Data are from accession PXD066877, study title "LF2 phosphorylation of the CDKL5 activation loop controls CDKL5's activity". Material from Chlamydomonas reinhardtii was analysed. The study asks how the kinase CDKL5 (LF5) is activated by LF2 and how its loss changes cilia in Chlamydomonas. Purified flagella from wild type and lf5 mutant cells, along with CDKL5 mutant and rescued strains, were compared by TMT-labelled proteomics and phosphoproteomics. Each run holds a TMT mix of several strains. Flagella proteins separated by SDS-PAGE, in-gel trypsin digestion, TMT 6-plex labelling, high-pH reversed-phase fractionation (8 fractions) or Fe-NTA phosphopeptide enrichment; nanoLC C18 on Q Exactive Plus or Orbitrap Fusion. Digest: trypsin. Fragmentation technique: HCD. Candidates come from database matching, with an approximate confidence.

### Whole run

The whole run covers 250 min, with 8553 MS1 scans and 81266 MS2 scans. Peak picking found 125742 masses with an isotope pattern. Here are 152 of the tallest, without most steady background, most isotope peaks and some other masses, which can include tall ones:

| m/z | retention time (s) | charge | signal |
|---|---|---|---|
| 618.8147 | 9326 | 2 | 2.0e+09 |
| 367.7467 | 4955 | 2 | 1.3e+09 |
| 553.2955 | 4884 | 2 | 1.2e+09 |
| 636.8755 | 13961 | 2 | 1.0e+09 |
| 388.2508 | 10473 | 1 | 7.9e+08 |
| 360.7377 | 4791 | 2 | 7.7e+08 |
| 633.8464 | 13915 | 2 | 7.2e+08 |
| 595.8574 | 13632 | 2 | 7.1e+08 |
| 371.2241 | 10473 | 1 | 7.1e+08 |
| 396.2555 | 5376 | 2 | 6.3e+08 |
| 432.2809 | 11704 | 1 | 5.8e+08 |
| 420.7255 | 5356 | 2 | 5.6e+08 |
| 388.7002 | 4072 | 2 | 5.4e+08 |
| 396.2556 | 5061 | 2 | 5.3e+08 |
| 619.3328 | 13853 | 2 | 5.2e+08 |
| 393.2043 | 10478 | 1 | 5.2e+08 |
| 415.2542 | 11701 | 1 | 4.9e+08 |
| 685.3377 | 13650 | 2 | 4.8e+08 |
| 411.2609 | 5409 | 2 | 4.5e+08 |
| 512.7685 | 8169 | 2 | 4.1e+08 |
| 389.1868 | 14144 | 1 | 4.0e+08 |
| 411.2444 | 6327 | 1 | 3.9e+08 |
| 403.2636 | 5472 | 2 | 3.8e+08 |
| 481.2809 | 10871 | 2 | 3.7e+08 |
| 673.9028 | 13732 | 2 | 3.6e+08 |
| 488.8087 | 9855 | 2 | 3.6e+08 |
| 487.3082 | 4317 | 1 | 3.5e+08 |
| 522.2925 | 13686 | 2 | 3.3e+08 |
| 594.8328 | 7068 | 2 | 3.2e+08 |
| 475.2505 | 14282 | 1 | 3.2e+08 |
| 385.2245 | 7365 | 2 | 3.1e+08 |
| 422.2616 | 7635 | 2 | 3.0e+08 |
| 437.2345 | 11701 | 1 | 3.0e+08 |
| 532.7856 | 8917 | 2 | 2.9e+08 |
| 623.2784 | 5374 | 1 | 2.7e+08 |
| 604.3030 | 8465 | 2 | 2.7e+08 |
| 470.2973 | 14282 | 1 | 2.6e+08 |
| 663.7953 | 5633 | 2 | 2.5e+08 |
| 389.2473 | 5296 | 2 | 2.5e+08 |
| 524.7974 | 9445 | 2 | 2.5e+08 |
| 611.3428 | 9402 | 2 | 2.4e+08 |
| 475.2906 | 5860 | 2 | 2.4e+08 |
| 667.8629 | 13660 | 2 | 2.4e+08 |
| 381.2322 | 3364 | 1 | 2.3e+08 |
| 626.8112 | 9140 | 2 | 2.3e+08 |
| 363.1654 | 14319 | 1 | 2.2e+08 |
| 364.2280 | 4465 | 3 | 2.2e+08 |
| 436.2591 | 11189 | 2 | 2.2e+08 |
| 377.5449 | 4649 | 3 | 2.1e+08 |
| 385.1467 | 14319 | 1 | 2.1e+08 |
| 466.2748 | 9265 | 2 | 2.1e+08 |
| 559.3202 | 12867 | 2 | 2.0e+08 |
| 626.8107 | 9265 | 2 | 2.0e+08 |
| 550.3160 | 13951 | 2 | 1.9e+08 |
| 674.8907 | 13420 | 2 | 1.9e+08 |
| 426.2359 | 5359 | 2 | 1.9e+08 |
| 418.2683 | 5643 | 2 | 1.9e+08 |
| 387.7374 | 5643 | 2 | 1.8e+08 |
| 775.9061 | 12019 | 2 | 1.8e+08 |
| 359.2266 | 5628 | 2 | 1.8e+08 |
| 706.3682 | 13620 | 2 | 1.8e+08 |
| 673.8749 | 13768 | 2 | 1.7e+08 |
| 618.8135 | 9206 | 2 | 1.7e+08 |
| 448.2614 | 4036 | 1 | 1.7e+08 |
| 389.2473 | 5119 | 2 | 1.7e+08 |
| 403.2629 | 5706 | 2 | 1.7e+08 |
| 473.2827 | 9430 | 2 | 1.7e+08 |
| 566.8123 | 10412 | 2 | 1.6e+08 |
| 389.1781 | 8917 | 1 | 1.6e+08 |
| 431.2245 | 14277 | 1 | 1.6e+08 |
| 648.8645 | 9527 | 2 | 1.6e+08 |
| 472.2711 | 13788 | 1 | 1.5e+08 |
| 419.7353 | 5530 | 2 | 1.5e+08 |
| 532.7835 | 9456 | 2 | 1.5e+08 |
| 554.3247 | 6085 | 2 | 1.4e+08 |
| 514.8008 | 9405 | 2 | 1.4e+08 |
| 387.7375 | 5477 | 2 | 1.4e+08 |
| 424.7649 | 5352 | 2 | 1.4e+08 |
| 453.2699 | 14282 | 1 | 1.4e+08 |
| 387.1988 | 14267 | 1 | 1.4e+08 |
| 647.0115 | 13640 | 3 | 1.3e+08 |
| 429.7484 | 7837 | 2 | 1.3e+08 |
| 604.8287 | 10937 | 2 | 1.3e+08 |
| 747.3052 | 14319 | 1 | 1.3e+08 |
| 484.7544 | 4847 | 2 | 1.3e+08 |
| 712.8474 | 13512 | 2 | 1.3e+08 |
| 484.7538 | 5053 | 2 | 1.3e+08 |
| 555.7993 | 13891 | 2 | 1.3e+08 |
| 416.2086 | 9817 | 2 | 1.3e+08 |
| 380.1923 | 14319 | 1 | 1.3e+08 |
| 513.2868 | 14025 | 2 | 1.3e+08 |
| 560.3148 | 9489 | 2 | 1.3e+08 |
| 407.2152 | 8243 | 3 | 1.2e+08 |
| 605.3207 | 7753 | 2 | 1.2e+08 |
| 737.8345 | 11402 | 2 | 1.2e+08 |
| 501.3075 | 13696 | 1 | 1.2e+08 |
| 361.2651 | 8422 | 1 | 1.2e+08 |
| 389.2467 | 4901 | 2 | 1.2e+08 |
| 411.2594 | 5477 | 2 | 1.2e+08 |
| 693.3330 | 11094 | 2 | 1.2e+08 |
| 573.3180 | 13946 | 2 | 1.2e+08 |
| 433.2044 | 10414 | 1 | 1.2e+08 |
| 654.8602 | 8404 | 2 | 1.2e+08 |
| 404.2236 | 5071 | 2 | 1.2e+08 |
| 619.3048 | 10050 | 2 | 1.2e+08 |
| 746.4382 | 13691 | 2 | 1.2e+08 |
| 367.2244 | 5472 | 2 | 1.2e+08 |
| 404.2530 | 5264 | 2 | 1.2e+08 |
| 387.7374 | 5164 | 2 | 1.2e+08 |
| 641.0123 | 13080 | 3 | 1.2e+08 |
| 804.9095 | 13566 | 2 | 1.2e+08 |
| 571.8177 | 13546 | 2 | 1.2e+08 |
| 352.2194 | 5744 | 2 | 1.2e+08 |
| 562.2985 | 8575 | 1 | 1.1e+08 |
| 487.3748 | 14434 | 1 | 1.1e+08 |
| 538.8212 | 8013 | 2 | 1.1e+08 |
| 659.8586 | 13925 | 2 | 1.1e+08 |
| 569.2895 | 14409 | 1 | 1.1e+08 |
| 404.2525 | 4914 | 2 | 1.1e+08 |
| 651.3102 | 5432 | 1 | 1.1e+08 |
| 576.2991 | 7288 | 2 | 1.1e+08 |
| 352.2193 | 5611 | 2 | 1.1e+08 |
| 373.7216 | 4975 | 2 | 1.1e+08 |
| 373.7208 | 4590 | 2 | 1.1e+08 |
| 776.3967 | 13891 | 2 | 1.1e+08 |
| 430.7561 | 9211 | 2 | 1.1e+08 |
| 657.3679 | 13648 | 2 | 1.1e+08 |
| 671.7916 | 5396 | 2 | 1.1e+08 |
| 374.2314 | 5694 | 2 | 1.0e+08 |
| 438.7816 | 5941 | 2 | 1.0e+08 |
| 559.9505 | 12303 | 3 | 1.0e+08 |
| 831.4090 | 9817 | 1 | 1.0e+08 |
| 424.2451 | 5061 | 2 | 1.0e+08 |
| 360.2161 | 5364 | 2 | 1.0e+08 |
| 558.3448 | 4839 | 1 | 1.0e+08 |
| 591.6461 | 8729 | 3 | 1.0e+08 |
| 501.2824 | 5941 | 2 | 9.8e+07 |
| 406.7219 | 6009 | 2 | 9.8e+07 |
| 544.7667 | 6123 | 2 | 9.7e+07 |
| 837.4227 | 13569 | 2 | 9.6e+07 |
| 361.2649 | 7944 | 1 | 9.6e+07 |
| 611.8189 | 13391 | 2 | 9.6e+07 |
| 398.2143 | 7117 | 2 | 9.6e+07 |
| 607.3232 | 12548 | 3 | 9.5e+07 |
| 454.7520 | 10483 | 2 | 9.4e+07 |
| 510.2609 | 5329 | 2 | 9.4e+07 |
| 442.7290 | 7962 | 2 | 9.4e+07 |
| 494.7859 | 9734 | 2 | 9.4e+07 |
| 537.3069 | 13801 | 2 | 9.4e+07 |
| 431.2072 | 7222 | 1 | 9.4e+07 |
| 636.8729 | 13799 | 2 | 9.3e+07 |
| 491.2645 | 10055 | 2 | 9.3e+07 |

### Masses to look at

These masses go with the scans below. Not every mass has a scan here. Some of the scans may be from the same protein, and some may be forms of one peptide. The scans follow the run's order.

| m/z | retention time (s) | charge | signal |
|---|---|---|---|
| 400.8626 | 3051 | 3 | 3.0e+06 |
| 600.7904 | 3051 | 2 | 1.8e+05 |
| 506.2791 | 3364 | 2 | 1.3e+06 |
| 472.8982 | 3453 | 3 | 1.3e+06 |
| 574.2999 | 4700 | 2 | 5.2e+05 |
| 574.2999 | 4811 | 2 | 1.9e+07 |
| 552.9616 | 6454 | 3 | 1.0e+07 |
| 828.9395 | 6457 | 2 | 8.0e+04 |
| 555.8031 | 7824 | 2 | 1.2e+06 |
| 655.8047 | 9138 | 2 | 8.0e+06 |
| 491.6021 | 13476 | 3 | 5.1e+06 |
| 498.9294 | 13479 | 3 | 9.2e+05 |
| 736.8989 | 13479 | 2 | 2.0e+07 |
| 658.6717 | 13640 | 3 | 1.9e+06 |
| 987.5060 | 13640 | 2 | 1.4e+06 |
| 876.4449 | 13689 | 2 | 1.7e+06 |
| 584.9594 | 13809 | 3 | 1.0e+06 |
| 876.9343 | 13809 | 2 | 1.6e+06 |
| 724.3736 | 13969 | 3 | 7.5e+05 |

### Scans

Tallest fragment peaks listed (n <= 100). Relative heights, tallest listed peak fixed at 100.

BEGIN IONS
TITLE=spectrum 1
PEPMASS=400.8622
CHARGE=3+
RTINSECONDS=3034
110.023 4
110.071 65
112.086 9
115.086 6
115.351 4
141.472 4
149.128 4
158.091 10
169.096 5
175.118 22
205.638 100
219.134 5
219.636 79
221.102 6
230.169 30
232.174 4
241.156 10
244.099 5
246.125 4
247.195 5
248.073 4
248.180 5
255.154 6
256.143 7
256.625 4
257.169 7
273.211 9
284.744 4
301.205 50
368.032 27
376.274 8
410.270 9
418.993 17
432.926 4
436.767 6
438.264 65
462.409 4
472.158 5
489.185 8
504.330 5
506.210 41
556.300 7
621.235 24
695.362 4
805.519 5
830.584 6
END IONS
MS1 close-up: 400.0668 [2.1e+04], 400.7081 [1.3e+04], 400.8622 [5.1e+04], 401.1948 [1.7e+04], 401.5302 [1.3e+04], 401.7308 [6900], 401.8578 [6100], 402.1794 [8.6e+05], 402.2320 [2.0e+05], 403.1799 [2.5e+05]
Best candidate: (+229.16)-AHAADC(+57.02)GNR
Estimated probability: 0.98
Source protein: Cilia- and flagella-associated protein 46 (CFAP46, A8ICS9)
Annotated peaks: 175.12 [y1] | 506.21 [y4] | 621.24 [y5] | 301.21 [b1] | 438.26 [b2] | 219.64 [b2^2] | 255.15 [b3^2] | 695.36 [b5] | 158.09 [y1-17] | 489.19 [y4-17] | 273.21 [a1] | 410.27 [a2] | 110.07 [imm H] | 112.09 [imm R-17] | 230.17 [intact tag]

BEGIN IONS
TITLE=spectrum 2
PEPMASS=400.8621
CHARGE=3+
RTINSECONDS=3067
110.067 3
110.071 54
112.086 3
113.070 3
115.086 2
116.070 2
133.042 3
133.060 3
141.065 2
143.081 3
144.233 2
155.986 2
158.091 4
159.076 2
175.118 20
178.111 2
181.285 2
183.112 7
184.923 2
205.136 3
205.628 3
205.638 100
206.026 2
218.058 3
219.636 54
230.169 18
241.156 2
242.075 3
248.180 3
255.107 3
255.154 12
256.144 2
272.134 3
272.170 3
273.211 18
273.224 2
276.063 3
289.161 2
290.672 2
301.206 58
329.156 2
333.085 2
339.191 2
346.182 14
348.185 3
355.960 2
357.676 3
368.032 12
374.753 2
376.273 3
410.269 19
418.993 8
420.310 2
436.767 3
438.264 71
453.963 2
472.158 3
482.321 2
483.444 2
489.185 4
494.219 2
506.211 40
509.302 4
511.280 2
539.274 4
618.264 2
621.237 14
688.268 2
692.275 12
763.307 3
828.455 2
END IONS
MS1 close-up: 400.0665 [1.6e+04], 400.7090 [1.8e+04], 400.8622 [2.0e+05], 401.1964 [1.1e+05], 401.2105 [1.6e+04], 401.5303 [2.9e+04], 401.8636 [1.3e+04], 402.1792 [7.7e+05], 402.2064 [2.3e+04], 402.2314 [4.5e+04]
Same precursor as scan 1. Recurring here: that scan's b1, b2, b2^2, b3^2, y1, y4 and y5.
Best candidate: (+229.16)-AHAADC(+57.02)GNR
Estimated probability: 0.99
Source protein: Cilia- and flagella-associated protein 46 (CFAP46, A8ICS9)
Annotated peaks: 175.12 [y1] | 289.16 [y2] | 346.18 [y3] | 506.21 [y4] | 621.24 [y5] | 692.28 [y6] | 763.31 [y7] | 255.11 [y7^3] | 301.21 [b1] | 438.26 [b2] | 219.64 [b2^2] | 509.30 [b3] | 255.15 [b3^2] | 290.67 [b4^2] | 348.19 [b5^2] | 158.09 [y1-17] | 272.13 [y2-17] | 329.16 [y3-17] | 489.19 [y4-17] | 273.21 [a1] | 410.27 [a2] | 115.09 [int. AA-28] | 143.08 [int. AA] | 218.06 [int. C(+57.02)G] | 276.06 [int. DC(+57.02)] | 333.09 [int. DC(+57.02)G] | 110.07 [imm H] | 112.09 [imm R-17] | 133.04 [imm C(cam)] | 230.17 [intact tag]

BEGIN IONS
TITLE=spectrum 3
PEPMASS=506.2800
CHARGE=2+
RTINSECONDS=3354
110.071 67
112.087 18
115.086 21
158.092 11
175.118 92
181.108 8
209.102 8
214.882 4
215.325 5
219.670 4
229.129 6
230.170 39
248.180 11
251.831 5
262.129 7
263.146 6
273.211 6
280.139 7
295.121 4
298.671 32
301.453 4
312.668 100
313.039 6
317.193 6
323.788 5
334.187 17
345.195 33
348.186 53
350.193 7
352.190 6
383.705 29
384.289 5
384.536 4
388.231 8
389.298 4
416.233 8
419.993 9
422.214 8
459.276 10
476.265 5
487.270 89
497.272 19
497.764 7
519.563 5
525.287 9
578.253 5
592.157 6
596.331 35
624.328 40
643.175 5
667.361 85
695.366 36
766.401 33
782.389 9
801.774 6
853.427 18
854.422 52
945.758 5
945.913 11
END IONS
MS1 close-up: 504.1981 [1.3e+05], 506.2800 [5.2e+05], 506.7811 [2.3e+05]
Best candidate: (+229.16)-DAAHAAAR
Estimated probability: 0.99
Source protein: Cilia- and flagella-associated protein 46 (CFAP46, A8ICS9)
Annotated peaks: 175.12 [y1] | 317.19 [y3] | 388.23 [y4] | 525.29 [y5] | 263.15 [y5^2] | 667.36 [y7] | 334.19 [y7^2] | 345.20 [b1] | 416.23 [b2] | 487.27 [b3] | 624.33 [b4] | 312.67 [b4^2] | 695.37 [b5] | 348.19 [b5^2] | 766.40 [b6] | 383.71 [b6^2] | 158.09 [y1-17] | 229.13 [y2-17] | 459.28 [a3] | 596.33 [a4] | 497.27 [parent-18^2] | 497.76 [parent-17^2] | 181.11 [int. AH-28] | 209.10 [int. AH] | 280.14 [int. AAH] | 110.07 [imm H] | 112.09 [imm R-17] | 230.17 [intact tag]

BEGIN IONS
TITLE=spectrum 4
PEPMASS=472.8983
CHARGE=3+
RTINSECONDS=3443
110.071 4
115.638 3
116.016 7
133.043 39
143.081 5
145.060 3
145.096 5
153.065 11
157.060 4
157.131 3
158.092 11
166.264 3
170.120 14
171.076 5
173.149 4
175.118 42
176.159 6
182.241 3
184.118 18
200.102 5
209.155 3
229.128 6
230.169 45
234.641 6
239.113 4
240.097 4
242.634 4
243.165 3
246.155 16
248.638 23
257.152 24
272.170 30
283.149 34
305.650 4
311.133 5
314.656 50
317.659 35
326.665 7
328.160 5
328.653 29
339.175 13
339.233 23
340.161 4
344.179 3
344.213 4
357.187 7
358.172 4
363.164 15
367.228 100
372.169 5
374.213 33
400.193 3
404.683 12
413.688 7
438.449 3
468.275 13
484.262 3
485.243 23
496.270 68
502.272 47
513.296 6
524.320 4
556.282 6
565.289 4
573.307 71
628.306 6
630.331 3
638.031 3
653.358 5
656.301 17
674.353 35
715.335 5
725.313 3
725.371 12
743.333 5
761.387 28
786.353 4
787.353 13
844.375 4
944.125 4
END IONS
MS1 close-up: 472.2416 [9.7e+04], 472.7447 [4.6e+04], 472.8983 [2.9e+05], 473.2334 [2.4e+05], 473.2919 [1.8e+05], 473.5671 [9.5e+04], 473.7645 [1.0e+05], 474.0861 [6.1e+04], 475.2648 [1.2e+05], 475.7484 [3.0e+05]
Best candidate: (+229.16)-HEC(+57.02)STAQQAR
Estimated probability: 0.99
Source protein: Cilia- and flagella-associated protein 46 (CFAP46, A8ICS9)
Annotated peaks: 175.12 [y1] | 246.16 [y2] | 374.21 [y3] | 502.27 [y4] | 573.31 [y5] | 674.35 [y6] | 761.39 [y7] | 367.23 [b1] | 184.12 [b1^2] | 496.27 [b2] | 248.64 [b2^2] | 656.30 [b3] | 328.65 [b3^2] | 743.33 [b4] | 372.17 [b4^2] | 844.38 [b5] | 158.09 [y1-17] | 229.13 [y2-17] | 357.19 [y3-17] | 484.26 [y4-18] | 485.24 [y4-17] | 556.28 [y5-17] | 725.31 [b4-18] | 363.16 [b4-18^2] | 413.69 [b5-18^2] | 339.23 [a1] | 468.28 [a2] | 628.31 [a3] | 715.34 [a4] | 200.10 [int. AQ] | 328.16 [int. AQQ] | 110.07 [imm H] | 133.04 [imm C(cam)] | 230.17 [intact tag]

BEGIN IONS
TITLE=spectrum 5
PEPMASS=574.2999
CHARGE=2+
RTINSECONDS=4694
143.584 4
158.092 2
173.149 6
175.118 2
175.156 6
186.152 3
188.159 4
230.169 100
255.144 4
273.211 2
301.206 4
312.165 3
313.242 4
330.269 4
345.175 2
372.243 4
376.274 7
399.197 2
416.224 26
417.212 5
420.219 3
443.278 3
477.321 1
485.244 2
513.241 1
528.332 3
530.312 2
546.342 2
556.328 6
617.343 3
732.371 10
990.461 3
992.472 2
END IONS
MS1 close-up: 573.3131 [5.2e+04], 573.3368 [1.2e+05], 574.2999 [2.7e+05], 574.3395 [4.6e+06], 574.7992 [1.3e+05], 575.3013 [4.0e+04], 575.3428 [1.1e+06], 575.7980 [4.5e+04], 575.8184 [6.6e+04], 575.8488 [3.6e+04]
Best candidate: (+229.16)-AAASSDSGPR
Estimated probability: 0.99
Source protein: Cilia- and flagella-associated protein 46 (CFAP46, A8ICS9)
Annotated peaks: 175.12 [y1] | 416.22 [y4] | 301.21 [b1] | 372.24 [b2] | 443.28 [b3] | 530.31 [b4] | 617.34 [b5] | 732.37 [b6] | 158.09 [y1-17] | 255.14 [y2-17] | 312.17 [y3-17] | 399.20 [y4-17] | 513.24 [y5-18] | 273.21 [a1] | 230.17 [intact tag]

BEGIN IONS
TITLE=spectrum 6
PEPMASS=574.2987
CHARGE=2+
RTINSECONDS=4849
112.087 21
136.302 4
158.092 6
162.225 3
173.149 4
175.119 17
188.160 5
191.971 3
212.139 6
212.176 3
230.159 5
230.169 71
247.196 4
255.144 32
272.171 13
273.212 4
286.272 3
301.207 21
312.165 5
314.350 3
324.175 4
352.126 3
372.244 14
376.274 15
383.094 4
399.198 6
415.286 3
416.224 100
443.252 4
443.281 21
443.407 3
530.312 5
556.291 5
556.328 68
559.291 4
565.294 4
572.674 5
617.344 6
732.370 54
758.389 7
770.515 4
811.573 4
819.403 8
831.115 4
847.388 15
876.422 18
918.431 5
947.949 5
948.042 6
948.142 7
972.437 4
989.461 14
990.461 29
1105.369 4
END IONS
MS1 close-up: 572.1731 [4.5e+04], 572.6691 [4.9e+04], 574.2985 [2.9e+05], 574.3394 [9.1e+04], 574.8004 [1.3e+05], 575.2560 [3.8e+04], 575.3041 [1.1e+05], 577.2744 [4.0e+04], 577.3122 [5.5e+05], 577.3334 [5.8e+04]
The same precursor as scan 5, but 3 min later. Recurring here: that scan's b1, b2, b3, b4, b5, b6, y1 and y4.
Best candidate: (+229.16)-AAASSDSGPR
Estimated probability: 0.99
Source protein: Cilia- and flagella-associated protein 46 (CFAP46, A8ICS9)
Annotated peaks: 175.12 [y1] | 272.17 [y2] | 416.22 [y4] | 847.39 [y9] | 301.21 [b1] | 372.24 [b2] | 443.28 [b3] | 530.31 [b4] | 617.34 [b5] | 732.37 [b6] | 819.40 [b7] | 876.42 [b8] | 158.09 [y1-17] | 255.14 [y2-17] | 312.17 [y3-17] | 399.20 [y4-17] | 273.21 [a1] | 415.29 [a3] | 565.29 [parent-18^2] | 112.09 [imm R-17] | 230.17 [intact tag]

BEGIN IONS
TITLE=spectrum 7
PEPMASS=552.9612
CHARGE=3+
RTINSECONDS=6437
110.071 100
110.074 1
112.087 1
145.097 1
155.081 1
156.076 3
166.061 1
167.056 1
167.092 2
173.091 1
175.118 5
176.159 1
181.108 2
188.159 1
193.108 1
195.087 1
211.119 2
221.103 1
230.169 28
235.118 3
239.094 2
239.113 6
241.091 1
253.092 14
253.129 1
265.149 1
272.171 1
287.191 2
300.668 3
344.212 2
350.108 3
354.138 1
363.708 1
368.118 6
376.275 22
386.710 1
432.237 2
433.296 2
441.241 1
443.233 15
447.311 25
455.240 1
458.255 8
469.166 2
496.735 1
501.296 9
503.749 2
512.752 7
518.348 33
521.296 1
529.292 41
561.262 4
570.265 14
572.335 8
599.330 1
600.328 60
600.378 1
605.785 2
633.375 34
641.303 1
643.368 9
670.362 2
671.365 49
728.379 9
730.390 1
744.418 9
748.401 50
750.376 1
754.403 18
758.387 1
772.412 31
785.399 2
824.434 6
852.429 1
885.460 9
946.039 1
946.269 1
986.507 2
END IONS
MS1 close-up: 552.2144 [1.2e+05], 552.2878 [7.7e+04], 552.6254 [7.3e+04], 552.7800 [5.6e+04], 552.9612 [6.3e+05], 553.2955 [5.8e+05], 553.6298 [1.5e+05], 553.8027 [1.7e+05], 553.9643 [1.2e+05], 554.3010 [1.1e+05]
Best candidate: (+229.16)-GGGGAAATHDDAAK(+229.16)
Estimated probability: 0.99
Source protein: Cilia- and flagella-associated protein 46 (CFAP46, A8ICS9)
Annotated peaks: 376.28 [y1] | 447.31 [y2] | 518.35 [y3] | 633.38 [y4] | 748.40 [y5] | 885.46 [y6] | 443.23 [y6^2] | 986.51 [y7] | 287.19 [b1] | 344.21 [b2] | 458.26 [b4] | 529.29 [b5] | 600.33 [b6] | 671.37 [b7] | 772.41 [b8] | 455.24 [b9^2] | 512.75 [b10^2] | 570.27 [b11^2] | 605.79 [b12^2] | 641.30 [b13^2] | 730.39 [y5-18] | 754.40 [b8-18] | 503.75 [b10-18^2] | 561.26 [b11-18^2] | 501.30 [a5] | 572.34 [a6] | 643.37 [a7] | 744.42 [a8] | 145.10 [int. AT-28] | 155.08 [int. AT-18] | 173.09 [int. AT] | 211.12 [int. TH-28] | 221.10 [int. TH-18] | 239.11 [int. TH] | 253.09 [int. HD] | 354.14 [int. THD] | 368.12 [int. HDD] | 469.17 [int. THDD] | 110.07 [imm H] | 230.17 [intact tag]

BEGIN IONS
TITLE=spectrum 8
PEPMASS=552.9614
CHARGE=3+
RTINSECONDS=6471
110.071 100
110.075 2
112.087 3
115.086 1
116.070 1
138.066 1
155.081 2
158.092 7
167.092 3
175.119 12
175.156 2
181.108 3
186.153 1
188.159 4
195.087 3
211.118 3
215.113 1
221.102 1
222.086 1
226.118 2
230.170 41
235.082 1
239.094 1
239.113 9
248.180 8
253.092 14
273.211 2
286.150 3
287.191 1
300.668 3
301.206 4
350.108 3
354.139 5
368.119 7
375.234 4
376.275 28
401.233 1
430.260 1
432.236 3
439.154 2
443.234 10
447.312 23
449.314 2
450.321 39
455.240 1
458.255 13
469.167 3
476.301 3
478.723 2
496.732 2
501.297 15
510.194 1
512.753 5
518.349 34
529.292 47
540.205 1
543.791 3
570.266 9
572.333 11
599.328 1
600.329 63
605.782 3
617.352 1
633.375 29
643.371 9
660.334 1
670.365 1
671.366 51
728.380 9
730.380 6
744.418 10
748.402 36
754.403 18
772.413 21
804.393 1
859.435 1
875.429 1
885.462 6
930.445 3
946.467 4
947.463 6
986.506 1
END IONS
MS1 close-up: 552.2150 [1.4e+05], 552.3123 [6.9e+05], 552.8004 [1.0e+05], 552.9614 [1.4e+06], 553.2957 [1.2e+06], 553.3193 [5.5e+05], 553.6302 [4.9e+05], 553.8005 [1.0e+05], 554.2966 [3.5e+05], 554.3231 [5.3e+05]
Same precursor as scan 7. The peaks in common include scan 7's y1, y2, y3, y4, y5, y6, y6^2 and y7.
Best candidate: (+229.16)-GGGGAAATHDDAAK(+229.16)
Estimated probability: 0.99
Source protein: Cilia- and flagella-associated protein 46 (CFAP46, A8ICS9)
Annotated peaks: 376.28 [y1] | 447.31 [y2] | 518.35 [y3] | 633.38 [y4] | 748.40 [y5] | 885.46 [y6] | 443.23 [y6^2] | 986.51 [y7] | 287.19 [b1] | 401.23 [b3] | 458.26 [b4] | 529.29 [b5] | 600.33 [b6] | 671.37 [b7] | 772.41 [b8] | 455.24 [b9^2] | 512.75 [b10^2] | 570.27 [b11^2] | 605.78 [b12^2] | 754.40 [b8-18] | 430.26 [a4] | 501.30 [a5] | 572.33 [a6] | 643.37 [a7] | 744.42 [a8] | 211.12 [int. TH-28] | 221.10 [int. TH-18] | 239.11 [int. TH] | 253.09 [int. HD] | 354.14 [int. THD] | 368.12 [int. HDD] | 439.15 [int. HDDA] | 469.17 [int. THDD] | 110.07 [imm H] | 230.17 [intact tag]

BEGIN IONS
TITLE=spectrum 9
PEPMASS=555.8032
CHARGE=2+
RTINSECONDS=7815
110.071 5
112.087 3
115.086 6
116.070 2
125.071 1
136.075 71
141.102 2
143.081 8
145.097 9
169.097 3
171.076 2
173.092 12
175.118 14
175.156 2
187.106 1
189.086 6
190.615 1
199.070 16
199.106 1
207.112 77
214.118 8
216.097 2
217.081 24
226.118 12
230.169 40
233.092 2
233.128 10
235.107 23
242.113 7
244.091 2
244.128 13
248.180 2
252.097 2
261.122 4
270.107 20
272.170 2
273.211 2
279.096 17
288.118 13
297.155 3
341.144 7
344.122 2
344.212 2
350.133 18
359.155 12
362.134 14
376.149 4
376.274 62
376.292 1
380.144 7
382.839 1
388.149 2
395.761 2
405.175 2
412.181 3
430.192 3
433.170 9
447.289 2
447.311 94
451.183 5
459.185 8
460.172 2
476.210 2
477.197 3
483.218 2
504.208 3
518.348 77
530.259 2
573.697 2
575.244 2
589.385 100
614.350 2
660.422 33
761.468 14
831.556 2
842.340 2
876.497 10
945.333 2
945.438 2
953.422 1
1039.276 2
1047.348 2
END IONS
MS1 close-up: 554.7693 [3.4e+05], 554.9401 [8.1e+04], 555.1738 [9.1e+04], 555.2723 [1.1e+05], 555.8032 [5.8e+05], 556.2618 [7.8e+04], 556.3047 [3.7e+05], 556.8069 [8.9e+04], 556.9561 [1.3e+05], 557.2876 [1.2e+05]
Best candidate: AYDTAAAAK(+229.16)
Estimated probability: 0.99
Source protein: Cilia- and flagella-associated protein 46 (CFAP46, A8ICS9)
Annotated peaks: 376.27 [y1] | 447.31 [y2] | 518.35 [y3] | 589.39 [y4] | 660.42 [y5] | 761.47 [y6] | 876.50 [y7] | 235.11 [b2] | 350.13 [b3] | 451.18 [b4] | 433.17 [b4-18] | 504.21 [b5-18] | 575.24 [b6-18] | 207.11 [a2] | 115.09 [int. AA-28] | 143.08 [int. AA] | 145.10 [int. TA-28] | 173.09 [int. TA] | 189.09 [int. DT-28] | 199.07 [int. DT-18] | 214.12 [int. AAA] | 217.08 [int. DT] | 226.12 [int. TAA-18] | 244.13 [int. TAA] | 270.11 [int. DTA-18] | 279.10 [int. YD] | 288.12 [int. DTA] | 359.16 [int. DTAA] | 362.13 [int. YDT-18] | 380.14 [int. YDT] | 136.08 [imm Y] | 230.17 [intact tag]

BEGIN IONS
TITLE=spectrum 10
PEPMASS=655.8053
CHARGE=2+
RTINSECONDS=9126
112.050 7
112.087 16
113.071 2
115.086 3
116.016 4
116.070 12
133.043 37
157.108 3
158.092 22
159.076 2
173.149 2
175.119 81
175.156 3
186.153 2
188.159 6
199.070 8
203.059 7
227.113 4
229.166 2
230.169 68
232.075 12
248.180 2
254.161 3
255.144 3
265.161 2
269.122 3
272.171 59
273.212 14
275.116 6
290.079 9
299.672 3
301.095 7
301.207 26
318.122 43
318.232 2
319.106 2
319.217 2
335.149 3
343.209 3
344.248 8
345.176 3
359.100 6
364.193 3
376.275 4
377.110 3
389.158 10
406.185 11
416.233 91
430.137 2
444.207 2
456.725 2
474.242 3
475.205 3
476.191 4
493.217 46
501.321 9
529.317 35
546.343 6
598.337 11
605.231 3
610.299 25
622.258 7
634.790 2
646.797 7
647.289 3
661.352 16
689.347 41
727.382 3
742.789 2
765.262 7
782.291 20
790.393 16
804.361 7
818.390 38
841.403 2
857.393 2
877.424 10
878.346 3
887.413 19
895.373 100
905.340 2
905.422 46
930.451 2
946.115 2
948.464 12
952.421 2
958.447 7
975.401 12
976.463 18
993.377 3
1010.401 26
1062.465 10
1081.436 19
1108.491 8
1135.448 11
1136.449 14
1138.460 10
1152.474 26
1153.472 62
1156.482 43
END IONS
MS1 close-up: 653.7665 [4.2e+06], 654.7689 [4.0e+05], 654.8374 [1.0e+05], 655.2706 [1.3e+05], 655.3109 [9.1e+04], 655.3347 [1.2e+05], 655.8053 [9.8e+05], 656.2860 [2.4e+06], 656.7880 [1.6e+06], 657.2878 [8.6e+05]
Best candidate: (+229.16)-ADLC(+57.02)ESAC(+57.02)R
Estimated probability: 0.99
Source protein: Cilia- and flagella-associated protein 46 (CFAP46, A8ICS9)
Annotated peaks: 175.12 [y1] | 335.15 [y2] | 406.19 [y3] | 493.22 [y4] | 622.26 [y5] | 782.29 [y6] | 895.37 [y7] | 1010.40 [y8] | 301.21 [b1] | 416.23 [b2] | 529.32 [b3] | 689.35 [b4] | 818.39 [b5] | 905.42 [b6] | 976.46 [b7] | 157.11 [y1-18] | 158.09 [y1-17] | 318.12 [y2-17] | 389.16 [y3-17] | 475.21 [y4-18] | 476.19 [y4-17] | 605.23 [y5-17] | 765.26 [y6-17] | 878.35 [y7-17] | 993.38 [y8-17] | 887.41 [b6-18] | 958.45 [b7-18] | 273.21 [a1] | 501.32 [a3] | 661.35 [a4] | 790.39 [a5] | 877.42 [a6] | 948.46 [a7] | 646.80 [parent-18^2] | 647.29 [parent-17^2] | 159.08 [int. SA] | 232.08 [int. AC(+57.02)] | 290.08 [int. C(+57.02)E] | 301.10 [int. SAC(+57.02)-18] | 319.11 [int. SAC(+57.02)] | 359.10 [int. C(+57.02)ES-18] | 377.11 [int. C(+57.02)ES] | 112.09 [imm R-17] | 133.04 [imm C(cam)] | 230.17 [intact tag]

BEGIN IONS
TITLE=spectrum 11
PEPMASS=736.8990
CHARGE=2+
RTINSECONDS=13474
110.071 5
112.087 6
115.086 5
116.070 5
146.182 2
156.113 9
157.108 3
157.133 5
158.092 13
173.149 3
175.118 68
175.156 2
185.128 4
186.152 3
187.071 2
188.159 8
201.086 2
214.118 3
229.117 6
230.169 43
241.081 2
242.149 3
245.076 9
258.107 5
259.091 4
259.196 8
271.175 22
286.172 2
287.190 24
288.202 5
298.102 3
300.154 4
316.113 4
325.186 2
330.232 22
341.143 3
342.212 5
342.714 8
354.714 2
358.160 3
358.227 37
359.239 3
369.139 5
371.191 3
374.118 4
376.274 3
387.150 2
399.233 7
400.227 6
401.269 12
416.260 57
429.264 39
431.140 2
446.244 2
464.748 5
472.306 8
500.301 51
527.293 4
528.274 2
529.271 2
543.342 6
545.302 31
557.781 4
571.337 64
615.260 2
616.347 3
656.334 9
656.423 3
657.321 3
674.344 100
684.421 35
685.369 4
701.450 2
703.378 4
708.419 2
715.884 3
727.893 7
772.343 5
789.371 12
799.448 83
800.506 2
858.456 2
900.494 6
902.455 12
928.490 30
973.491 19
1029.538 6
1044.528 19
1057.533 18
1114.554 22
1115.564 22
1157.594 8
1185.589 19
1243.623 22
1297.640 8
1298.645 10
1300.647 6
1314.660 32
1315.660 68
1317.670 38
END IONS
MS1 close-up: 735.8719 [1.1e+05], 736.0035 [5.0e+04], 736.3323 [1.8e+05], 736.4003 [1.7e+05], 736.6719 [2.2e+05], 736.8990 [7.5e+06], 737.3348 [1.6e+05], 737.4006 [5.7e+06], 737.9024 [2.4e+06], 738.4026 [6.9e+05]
Best candidate: (+229.16)-GAAAALDEEGALR
Estimated probability: 0.99
Source protein: Cilia- and flagella-associated protein 46 (CFAP46, A8ICS9)
Annotated peaks: 175.12 [y1] | 288.20 [y2] | 359.24 [y3] | 416.26 [y4] | 545.30 [y5] | 674.34 [y6] | 789.37 [y7] | 902.46 [y8] | 973.49 [y9] | 1044.53 [y10] | 1115.56 [y11] | 287.19 [b1] | 358.23 [b2] | 429.26 [b3] | 500.30 [b4] | 571.34 [b5] | 684.42 [b6] | 799.45 [b7] | 928.49 [b8] | 1057.53 [b9] | 1114.55 [b10] | 1185.59 [b11] | 157.11 [y1-18] | 158.09 [y1-17] | 271.18 [y2-17] | 342.21 [y3-17] | 399.23 [y4-17] | 527.29 [y5-18] | 528.27 [y5-17] | 656.33 [y6-18] | 657.32 [y6-17] | 772.34 [y7-17] | 259.20 [a1] | 330.23 [a2] | 401.27 [a3] | 472.31 [a4] | 543.34 [a5] | 656.42 [a6] | 900.49 [a8] | 1029.54 [a9] | 1157.59 [a11] | 727.89 [parent-18^2] | 157.13 [int. AL-28] | 185.13 [int. AL] | 187.07 [int. EG] | 214.12 [int. AAA] | 229.12 [int. LD] | 241.08 [int. EE-18] | 242.15 [int. GAL] | 245.08 [int. DE] | 258.11 [int. EGA] | 259.09 [int. EE] | 298.10 [int. EEG-18] | 300.15 [int. ALD] | 316.11 [int. EEG] | 358.16 [int. LDE] | 371.19 [int. AALD] | 374.12 [int. DEE] | 387.15 [int. EEGA] | 431.14 [int. DEEG] | 112.09 [imm R-17] | 230.17 [intact tag]

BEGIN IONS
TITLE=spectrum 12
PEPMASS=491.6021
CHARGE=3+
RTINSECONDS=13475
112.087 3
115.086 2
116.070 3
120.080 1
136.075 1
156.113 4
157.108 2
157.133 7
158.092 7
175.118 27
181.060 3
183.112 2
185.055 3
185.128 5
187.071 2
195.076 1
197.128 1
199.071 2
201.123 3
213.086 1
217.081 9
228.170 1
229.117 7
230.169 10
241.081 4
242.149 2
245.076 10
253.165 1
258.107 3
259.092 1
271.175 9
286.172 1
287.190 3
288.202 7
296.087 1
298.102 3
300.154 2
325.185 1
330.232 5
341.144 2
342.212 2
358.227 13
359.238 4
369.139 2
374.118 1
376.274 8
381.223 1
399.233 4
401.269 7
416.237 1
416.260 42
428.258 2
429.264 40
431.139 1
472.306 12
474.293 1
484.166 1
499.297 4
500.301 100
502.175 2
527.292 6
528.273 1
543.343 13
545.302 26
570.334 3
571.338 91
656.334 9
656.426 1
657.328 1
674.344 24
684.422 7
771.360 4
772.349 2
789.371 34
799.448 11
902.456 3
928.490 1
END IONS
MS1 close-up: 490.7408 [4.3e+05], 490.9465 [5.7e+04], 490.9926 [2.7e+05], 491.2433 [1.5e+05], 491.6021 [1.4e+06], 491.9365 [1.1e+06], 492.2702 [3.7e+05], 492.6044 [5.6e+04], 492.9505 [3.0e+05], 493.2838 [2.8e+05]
Same neutral mass as scan 11, at another charge and at about the same time. Shared peaks include that scan's y1, y2, y3, y4, y5, y6, y7 and y8.
Best candidate: (+229.16)-GAAAALDEEGALR
Estimated probability: 0.99
Source protein: Cilia- and flagella-associated protein 46 (CFAP46, A8ICS9)
Annotated peaks: 175.12 [y1] | 288.20 [y2] | 359.24 [y3] | 416.26 [y4] | 545.30 [y5] | 674.34 [y6] | 789.37 [y7] | 902.46 [y8] | 287.19 [b1] | 358.23 [b2] | 429.26 [b3] | 500.30 [b4] | 571.34 [b5] | 684.42 [b6] | 799.45 [b7] | 928.49 [b8] | 157.11 [y1-18] | 158.09 [y1-17] | 271.18 [y2-17] | 342.21 [y3-17] | 399.23 [y4-17] | 527.29 [y5-18] | 528.27 [y5-17] | 656.33 [y6-18] | 771.36 [y7-18] | 772.35 [y7-17] | 330.23 [a2] | 401.27 [a3] | 472.31 [a4] | 543.34 [a5] | 656.43 [a6] | 157.13 [int. AL-28] | 185.13 [int. AL] | 187.07 [int. EG] | 201.12 [int. LD-28] | 217.08 [int. DE-28] | 229.12 [int. LD] | 241.08 [int. EE-18] | 242.15 [int. GAL] | 245.08 [int. DE] | 258.11 [int. EGA] | 259.09 [int. EE] | 300.15 [int. ALD] | 374.12 [int. DEE] | 431.14 [int. DEEG] | 112.09 [imm R-17] | 230.17 [intact tag]

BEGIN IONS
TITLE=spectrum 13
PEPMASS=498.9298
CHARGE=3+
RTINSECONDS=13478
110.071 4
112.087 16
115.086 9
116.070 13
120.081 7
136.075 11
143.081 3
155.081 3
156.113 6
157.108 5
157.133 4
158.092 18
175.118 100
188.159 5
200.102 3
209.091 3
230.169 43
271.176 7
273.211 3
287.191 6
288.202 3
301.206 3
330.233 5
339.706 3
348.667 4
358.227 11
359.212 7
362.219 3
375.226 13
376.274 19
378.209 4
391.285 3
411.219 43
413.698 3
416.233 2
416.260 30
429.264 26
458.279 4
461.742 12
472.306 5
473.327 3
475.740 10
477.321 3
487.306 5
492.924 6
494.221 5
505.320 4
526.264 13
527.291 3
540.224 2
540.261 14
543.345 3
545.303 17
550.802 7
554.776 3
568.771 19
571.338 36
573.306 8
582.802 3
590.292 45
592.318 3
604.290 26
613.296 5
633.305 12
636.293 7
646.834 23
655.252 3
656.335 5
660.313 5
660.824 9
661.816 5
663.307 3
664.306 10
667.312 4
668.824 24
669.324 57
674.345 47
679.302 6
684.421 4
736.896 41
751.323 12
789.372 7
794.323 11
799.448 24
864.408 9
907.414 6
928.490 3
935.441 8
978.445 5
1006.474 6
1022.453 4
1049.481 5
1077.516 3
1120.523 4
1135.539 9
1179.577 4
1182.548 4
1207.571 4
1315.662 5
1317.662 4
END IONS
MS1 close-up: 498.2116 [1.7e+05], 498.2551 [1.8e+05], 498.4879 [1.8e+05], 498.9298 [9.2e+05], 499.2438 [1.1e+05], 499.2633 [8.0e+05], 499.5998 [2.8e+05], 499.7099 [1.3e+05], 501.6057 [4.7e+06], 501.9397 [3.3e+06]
Relative to scan 12, this peptide measures about 21.98 Da heavier. Shared peaks include scan 12's b3, b5, b6, y1, y2, y4, y5 and y6.
Best candidate: (+229.16)-GAAAALDEEGALR and a sodium ion in place of a proton (+21.982 Da), position not fixed by the fragments
Estimated probability: 0.90
Source protein: Cilia- and flagella-associated protein 46 (CFAP46, A8ICS9)
Annotated peaks: 175.12 [y1] | 288.20 [y2] | 416.26 [y4] | 545.30 [y5] | 674.35 [y6] | 287.19 [b1] | 358.23 [b2] | 429.26 [b3] | 571.34 [b5] | 684.42 [b6] | 1207.57 [b11] | 157.11 [y1-18] | 158.09 [y1-17] | 271.18 [y2-17] | 527.29 [y5-18] | 656.34 [y6-18] | 794.32 [y7-17] | 907.41 [y8-17] | 978.45 [y9-17] | 1049.48 [y10-17] | 1120.52 [y11-17] | 330.23 [a2] | 543.35 [a5] | 1179.58 [a11] | 492.92 [parent-18^3] | 112.09 [imm R-17] | 230.17 [intact tag]

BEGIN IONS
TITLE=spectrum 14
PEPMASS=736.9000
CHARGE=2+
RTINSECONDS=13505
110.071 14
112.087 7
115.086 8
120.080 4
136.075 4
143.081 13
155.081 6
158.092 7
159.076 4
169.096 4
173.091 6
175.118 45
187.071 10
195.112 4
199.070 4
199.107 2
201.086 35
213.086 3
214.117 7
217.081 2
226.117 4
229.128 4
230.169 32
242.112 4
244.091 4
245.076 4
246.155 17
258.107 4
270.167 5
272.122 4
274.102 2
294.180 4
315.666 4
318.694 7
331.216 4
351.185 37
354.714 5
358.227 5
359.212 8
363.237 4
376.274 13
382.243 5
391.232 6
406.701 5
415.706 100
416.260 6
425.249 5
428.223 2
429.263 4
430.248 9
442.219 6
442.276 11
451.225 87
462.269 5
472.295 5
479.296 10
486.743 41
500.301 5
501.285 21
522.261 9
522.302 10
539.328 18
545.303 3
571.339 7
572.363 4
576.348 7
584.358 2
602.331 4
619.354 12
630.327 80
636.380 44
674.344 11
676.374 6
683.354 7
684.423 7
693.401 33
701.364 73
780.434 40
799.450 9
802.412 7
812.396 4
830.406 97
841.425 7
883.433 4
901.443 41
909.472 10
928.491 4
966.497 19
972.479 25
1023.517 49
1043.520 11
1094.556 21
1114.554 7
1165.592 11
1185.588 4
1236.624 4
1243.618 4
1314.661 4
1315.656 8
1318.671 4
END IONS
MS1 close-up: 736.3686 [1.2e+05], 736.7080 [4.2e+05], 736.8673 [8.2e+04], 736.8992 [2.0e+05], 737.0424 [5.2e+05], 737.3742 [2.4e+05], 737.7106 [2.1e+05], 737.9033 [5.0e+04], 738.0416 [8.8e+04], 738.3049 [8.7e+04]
Same neutral mass as scan 12, at another charge and at about the same time. The peaks in common include that scan's b5, b6, b7, b8, y1, y4, y5 and y6.
Best candidate: (+229.16)-GAAAALDEEGALR
Estimated probability: 0.90
Source protein: Cilia- and flagella-associated protein 46 (CFAP46, A8ICS9)
Annotated peaks: 175.12 [y1] | 416.26 [y4] | 545.30 [y5] | 674.34 [y6] | 358.23 [b2] | 429.26 [b3] | 500.30 [b4] | 571.34 [b5] | 684.42 [b6] | 799.45 [b7] | 928.49 [b8] | 1114.55 [b10] | 1185.59 [b11] | 158.09 [y1-17] | 112.09 [imm R-17] | 230.17 [intact tag]

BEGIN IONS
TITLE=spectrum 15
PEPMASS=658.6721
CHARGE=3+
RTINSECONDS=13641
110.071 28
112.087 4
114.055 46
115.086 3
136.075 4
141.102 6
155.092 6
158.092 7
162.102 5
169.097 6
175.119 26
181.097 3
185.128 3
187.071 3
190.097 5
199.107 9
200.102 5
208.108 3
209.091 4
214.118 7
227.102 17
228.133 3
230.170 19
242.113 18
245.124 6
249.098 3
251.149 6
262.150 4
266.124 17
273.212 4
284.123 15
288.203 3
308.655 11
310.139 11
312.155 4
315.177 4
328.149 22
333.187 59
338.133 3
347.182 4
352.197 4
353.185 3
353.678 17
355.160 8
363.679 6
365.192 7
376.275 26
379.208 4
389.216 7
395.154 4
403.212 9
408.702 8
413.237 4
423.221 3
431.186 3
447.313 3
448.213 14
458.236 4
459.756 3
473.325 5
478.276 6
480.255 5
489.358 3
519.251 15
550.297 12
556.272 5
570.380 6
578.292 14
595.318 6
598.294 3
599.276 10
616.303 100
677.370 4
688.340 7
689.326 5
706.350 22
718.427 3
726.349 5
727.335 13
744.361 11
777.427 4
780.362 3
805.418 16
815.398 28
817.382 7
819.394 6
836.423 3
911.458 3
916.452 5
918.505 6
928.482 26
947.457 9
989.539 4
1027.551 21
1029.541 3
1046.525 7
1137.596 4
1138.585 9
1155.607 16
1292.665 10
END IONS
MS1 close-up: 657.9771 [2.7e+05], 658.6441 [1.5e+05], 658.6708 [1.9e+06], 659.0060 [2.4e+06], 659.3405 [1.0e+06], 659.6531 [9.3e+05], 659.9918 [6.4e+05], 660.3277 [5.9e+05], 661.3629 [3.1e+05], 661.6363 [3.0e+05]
Best candidate: (+42.01)-AQPETLHQVLAQPADASR
Estimated probability: 0.99
Source protein: Cilia- and flagella-associated protein 46 (CFAP46, A8ICS9)
Annotated peaks: 175.12 [y1] | 262.15 [y2] | 333.19 [y3] | 448.21 [y4] | 519.25 [y5] | 616.30 [y6] | 308.66 [y6^2] | 744.36 [y7] | 815.40 [y8] | 928.48 [y9] | 1027.55 [y10] | 1155.61 [y11] | 1292.67 [y12] | 114.06 [b1] | 242.11 [b2] | 819.39 [b7] | 947.46 [b8] | 1046.53 [b9] | 158.09 [y1-17] | 245.12 [y2-17] | 315.18 [y3-18] | 431.19 [y4-17] | 598.29 [y6-18] | 599.28 [y6-17] | 726.35 [y7-18] | 727.34 [y7-17] | 363.68 [y7-18^2] | 911.46 [y9-17] | 1137.60 [y11-18] | 1138.59 [y11-17] | 214.12 [a2] | 141.10 [int. PA-28] | 169.10 [int. PA] | 185.13 [int. LA] | 187.07 [int. AD] | 199.11 [int. PE-28] | 200.10 [int. AQ] | 209.09 [int. PE-18] | 227.10 [int. PE] | 228.13 [int. QV] | 251.15 [int. LH] | 266.12 [int. HQ] | 284.12 [int. PAD] | 310.14 [int. PET-18] | 328.15 [int. PET] | 352.20 [int. TLH] | 355.16 [int. QPE] | 365.19 [int. HQV] | 379.21 [int. LHQ] | 478.28 [int. LHQV] | 480.26 [int. TLHQ] | 578.29 [int. PETLH] | 706.35 [int. PETLHQ] | 110.07 [imm H] | 112.09 [imm R-17]

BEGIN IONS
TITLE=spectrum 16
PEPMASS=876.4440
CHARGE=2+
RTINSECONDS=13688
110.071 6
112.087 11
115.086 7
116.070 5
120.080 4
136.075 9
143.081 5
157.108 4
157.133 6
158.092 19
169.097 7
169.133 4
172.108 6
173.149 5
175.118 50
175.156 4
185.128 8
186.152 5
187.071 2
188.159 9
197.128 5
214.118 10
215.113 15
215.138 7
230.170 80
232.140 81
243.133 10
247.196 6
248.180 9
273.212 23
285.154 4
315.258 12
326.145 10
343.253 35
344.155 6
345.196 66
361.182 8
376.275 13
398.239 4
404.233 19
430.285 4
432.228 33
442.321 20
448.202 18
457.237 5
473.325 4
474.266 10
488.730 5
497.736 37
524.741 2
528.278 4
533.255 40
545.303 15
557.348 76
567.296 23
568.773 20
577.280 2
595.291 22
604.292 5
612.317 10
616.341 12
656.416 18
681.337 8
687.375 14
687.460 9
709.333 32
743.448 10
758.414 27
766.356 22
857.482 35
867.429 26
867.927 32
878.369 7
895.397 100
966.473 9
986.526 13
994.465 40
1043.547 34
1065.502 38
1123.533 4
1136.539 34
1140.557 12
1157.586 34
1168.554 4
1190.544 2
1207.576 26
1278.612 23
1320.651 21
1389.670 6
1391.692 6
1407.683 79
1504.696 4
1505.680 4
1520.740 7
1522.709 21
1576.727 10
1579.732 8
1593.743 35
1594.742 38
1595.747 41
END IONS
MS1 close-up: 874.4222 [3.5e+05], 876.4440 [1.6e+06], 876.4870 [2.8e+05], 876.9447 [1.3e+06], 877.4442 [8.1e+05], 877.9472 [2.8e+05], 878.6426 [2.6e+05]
Best candidate: (+229.16)-DSYNGEVAAAALEGR
Estimated probability: 0.99
Source protein: Cilia- and flagella-associated protein 46 (CFAP46, A8ICS9)
Annotated peaks: 175.12 [y1] | 232.14 [y2] | 361.18 [y3] | 474.27 [y4] | 545.30 [y5] | 616.34 [y6] | 687.38 [y7] | 758.41 [y8] | 857.48 [y9] | 986.53 [y10] | 1043.55 [y11] | 1157.59 [y12] | 1320.65 [y13] | 1407.68 [y14] | 345.20 [b1] | 432.23 [b2] | 595.29 [b3] | 709.33 [b4] | 766.36 [b5] | 895.40 [b6] | 994.47 [b7] | 1065.50 [b8] | 1136.54 [b9] | 1207.58 [b10] | 1278.61 [b11] | 1391.69 [b12] | 1520.74 [b13] | 157.11 [y1-18] | 158.09 [y1-17] | 215.11 [y2-17] | 344.16 [y3-17] | 457.24 [y4-17] | 528.28 [y5-17] | 1140.56 [y12-17] | 1389.67 [y14-18] | 577.28 [b3-18] | 878.37 [b6-17] | 1190.54 [b10-17] | 404.23 [a2] | 567.30 [a3] | 681.34 [a4] | 966.47 [a7] | 867.43 [parent-18^2] | 867.93 [parent-17^2] | 115.09 [int. AA-28] | 143.08 [int. AA] | 157.13 [int. AL-28] | 185.13 [int. AL] | 187.07 [int. GE] | 214.12 [int. AAA] | 215.14 [int. LE-28] | 243.13 [int. LE] | 285.15 [int. AAAA] | 112.09 [imm R-17] | 136.08 [imm Y] | 230.17 [intact tag]

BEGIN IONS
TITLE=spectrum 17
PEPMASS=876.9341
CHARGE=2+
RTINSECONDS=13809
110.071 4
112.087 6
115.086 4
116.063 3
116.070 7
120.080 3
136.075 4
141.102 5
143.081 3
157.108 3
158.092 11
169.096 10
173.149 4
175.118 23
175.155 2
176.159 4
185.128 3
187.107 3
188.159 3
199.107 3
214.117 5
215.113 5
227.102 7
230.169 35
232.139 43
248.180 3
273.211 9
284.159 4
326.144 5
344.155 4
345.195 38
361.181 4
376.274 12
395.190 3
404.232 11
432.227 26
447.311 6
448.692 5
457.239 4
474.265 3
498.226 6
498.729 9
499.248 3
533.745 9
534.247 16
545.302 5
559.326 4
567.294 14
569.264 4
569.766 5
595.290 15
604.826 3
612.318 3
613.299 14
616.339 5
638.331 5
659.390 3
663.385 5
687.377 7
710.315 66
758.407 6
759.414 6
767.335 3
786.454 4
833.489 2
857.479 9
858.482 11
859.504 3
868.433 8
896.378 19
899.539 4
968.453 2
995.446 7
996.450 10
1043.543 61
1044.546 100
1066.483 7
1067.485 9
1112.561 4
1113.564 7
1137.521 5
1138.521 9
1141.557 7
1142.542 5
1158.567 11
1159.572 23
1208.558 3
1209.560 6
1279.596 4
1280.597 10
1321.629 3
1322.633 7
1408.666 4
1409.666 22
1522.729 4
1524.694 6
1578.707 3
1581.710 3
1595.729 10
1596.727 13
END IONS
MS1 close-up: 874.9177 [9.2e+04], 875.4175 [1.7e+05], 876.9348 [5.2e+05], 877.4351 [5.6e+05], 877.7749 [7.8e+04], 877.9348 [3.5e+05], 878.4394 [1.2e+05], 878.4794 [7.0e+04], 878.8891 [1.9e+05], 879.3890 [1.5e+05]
Compared with scan 16, the neutral mass is about 0.98 Da heavier. Recurring here: that scan's y3, y4, y5, y6, y7, y8, y9 and y11. Moved by the same mass: scan 16's b4 to 710.32, b5 to 767.34, b6 to 896.38, b7 to 995.45, b8 to 1066.48.
Best candidate: (+229.16)-DSYN(+0.98)GEVAAAALEGR
Estimated probability: 0.99
Source protein: Cilia- and flagella-associated protein 46 (CFAP46, A8ICS9)
Annotated peaks: 175.12 [y1] | 232.14 [y2] | 361.18 [y3] | 474.27 [y4] | 545.30 [y5] | 616.34 [y6] | 687.38 [y7] | 758.41 [y8] | 857.48 [y9] | 1043.54 [y11] | 1158.57 [y12] | 1321.63 [y13] | 1408.67 [y14] | 345.20 [b1] | 432.23 [b2] | 595.29 [b3] | 710.32 [b4] | 767.34 [b5] | 896.38 [b6] | 995.45 [b7] | 1066.48 [b8] | 1137.52 [b9] | 1208.56 [b10] | 1279.60 [b11] | 157.11 [y1-18] | 158.09 [y1-17] | 215.11 [y2-17] | 344.16 [y3-17] | 457.24 [y4-17] | 404.23 [a2] | 567.29 [a3] | 115.09 [int. AA-28] | 143.08 [int. AA] | 185.13 [int. AL] | 214.12 [int. AAA] | 112.09 [imm R-17] | 136.08 [imm Y] | 230.17 [intact tag] | 1067.49 [b8 iso1]

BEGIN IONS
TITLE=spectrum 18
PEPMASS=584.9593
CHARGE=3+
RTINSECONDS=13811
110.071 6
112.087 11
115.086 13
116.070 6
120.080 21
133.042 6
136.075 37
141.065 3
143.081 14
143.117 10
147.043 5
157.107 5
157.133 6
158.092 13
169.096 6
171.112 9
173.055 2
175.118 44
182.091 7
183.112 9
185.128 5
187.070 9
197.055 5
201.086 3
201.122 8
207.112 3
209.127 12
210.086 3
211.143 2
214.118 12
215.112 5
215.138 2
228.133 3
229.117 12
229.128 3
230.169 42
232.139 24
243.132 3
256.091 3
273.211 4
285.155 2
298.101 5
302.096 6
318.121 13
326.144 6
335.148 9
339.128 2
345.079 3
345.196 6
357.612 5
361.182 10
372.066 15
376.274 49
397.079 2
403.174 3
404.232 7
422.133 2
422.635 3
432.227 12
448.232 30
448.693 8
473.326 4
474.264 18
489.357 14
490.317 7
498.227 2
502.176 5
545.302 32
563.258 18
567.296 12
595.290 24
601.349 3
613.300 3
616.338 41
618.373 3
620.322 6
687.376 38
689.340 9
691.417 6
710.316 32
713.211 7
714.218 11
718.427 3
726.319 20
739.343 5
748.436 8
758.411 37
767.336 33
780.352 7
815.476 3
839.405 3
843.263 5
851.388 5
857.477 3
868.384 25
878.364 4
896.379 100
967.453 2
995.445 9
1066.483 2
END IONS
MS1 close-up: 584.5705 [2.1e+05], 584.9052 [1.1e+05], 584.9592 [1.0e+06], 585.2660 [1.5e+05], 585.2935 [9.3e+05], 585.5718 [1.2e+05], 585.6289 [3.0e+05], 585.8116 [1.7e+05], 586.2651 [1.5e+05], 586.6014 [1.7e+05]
Same neutral mass as scan 17, in a different charge state and at about the same time. Recurring here: that scan's y2, y3, y4, y5, y6, y7, y8 and y9.
Best candidate: (+229.16)-DSYN(+0.98)GEVAAAALEGR
Estimated probability: 0.99
Source protein: Cilia- and flagella-associated protein 46 (CFAP46, A8ICS9)
Annotated peaks: 175.12 [y1] | 232.14 [y2] | 361.18 [y3] | 474.26 [y4] | 545.30 [y5] | 616.34 [y6] | 687.38 [y7] | 758.41 [y8] | 857.48 [y9] | 345.20 [b1] | 432.23 [b2] | 595.29 [b3] | 710.32 [b4] | 767.34 [b5] | 896.38 [b6] | 995.45 [b7] | 1066.48 [b8] | 157.11 [y1-18] | 158.09 [y1-17] | 215.11 [y2-17] | 878.36 [b6-18] | 404.23 [a2] | 567.30 [a3] | 739.34 [a5] | 868.38 [a6] | 967.45 [a7] | 115.09 [int. AA-28] | 143.08 [int. AA] | 143.12 [int. VA-28] | 157.13 [int. AL-28] | 171.11 [int. VA] | 173.06 [int. N(+0.98)G] | 185.13 [int. AL] | 187.07 [int. GE] | 201.12 [int. EV-28] | 214.12 [int. AAA] | 215.14 [int. LE-28] | 229.12 [int. EV] | 243.13 [int. LE] | 285.16 [int. AAAA] | 302.10 [int. N(+0.98)GE] | 112.09 [imm R-17] | 136.08 [imm Y] | 230.17 [intact tag]

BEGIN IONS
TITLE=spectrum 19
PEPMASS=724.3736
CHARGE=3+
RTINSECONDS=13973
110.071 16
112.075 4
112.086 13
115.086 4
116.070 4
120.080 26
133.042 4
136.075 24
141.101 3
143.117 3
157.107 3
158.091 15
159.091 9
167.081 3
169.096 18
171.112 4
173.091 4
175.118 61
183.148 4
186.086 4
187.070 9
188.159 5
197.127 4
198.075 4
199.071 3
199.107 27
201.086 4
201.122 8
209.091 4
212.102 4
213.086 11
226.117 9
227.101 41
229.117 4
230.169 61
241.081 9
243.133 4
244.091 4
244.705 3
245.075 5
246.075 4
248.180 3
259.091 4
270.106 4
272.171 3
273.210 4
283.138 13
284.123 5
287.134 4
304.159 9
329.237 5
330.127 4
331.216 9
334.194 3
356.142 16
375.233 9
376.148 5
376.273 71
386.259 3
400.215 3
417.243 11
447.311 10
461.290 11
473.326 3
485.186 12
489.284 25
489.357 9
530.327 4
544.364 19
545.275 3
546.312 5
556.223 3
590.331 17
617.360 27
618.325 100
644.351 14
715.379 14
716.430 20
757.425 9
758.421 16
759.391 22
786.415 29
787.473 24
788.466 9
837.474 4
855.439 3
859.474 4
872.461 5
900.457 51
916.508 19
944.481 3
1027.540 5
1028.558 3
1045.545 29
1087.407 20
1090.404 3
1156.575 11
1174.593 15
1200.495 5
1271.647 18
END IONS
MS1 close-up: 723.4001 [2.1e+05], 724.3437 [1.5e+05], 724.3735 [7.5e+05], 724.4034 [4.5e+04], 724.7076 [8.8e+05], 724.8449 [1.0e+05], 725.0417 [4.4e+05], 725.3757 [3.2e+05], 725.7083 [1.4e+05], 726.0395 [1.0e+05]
Best candidate: (+229.16)-TSAEPANPEEEAVSLIER
Estimated probability: 0.99
Source protein: Cilia- and flagella-associated protein 46 (CFAP46, A8ICS9)
Annotated peaks: 175.12 [y1] | 304.16 [y2] | 417.24 [y3] | 530.33 [y4] | 617.36 [y5] | 716.43 [y6] | 916.51 [y8] | 1045.55 [y9] | 1174.59 [y10] | 1271.65 [y11] | 331.22 [b1] | 489.28 [b3] | 618.33 [b4] | 715.38 [b5] | 786.42 [b6] | 900.46 [b7] | 157.11 [y1-18] | 158.09 [y1-17] | 287.13 [y2-17] | 400.22 [y3-17] | 1027.54 [y9-18] | 1156.58 [y10-18] | 461.29 [a3] | 590.33 [a4] | 758.42 [a6] | 872.46 [a7] | 141.10 [int. PA-28] | 143.12 [int. AV-28] | 169.10 [int. PA] | 171.11 [int. AV] | 173.09 [int. AE-28] | 186.09 [int. AN] | 199.11 [int. EP-28] | 201.09 [int. AE] | 201.12 [int. SL] | 209.09 [int. EP-18] | 212.10 [int. NP] | 227.10 [int. EP] | 241.08 [int. EE-18] | 243.13 [int. IE] | 259.09 [int. EE] | 283.14 [int. PAN] | 330.13 [int. EEA] | 356.14 [int. PEE] | 485.19 [int. PEEE] | 556.22 [int. PEEEA] | 112.09 [imm R-17] | 230.17 [intact tag]

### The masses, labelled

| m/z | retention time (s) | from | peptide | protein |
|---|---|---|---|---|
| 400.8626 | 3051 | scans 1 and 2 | (+229.16)-AHAADC(+57.02)GNR | CFAP46 |
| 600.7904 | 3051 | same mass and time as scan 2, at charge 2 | (+229.16)-AHAADC(+57.02)GNR | CFAP46 |
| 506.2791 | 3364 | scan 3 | (+229.16)-DAAHAAAR | CFAP46 |
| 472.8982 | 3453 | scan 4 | (+229.16)-HEC(+57.02)STAQQAR | CFAP46 |
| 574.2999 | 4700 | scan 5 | (+229.16)-AAASSDSGPR | CFAP46 |
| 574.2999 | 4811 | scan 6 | (+229.16)-AAASSDSGPR | CFAP46 |
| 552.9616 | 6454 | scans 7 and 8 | (+229.16)-GGGGAAATHDDAAK(+229.16) | CFAP46 |
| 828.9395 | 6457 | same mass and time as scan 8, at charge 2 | (+229.16)-GGGGAAATHDDAAK(+229.16) | CFAP46 |
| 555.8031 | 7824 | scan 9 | AYDTAAAAK(+229.16) | CFAP46 |
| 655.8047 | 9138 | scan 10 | (+229.16)-ADLC(+57.02)ESAC(+57.02)R | CFAP46 |
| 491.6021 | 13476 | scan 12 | (+229.16)-GAAAALDEEGALR | CFAP46 |
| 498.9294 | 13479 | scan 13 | (+229.16)-GAAAALDEEGALR, carrying a sodium ion in place of a proton (+21.982 Da) at an undetermined site | CFAP46 |
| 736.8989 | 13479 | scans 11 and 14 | (+229.16)-GAAAALDEEGALR | CFAP46 |
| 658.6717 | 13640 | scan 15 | (+42.01)-AQPETLHQVLAQPADASR | CFAP46 |
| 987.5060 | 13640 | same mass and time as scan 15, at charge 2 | (+42.01)-AQPETLHQVLAQPADASR | CFAP46 |
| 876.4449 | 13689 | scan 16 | (+229.16)-DSYNGEVAAAALEGR | CFAP46 |
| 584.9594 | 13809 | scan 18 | (+229.16)-DSYN(+0.98)GEVAAAALEGR | CFAP46 |
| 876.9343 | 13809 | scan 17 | (+229.16)-DSYN(+0.98)GEVAAAALEGR | CFAP46 |
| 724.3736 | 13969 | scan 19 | (+229.16)-TSAEPANPEEEAVSLIER | CFAP46 |

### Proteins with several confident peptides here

- Scans 1, 2, 3, 4, 5, 6, 7, 8, 9, 10, 11, 12, 13, 14, 15, 16, 17, 18 and 19: 11 peptides of Cilia- and flagella-associated protein 46 (CFAP46, A8ICS9). These scans cover residues 2-19, 221-234, 239-247, 292-304, 370-379, 542-559, 600-607, 1084-1092, 1410-1424, 1740-1748 and 2548-2557 of its 2784 residues.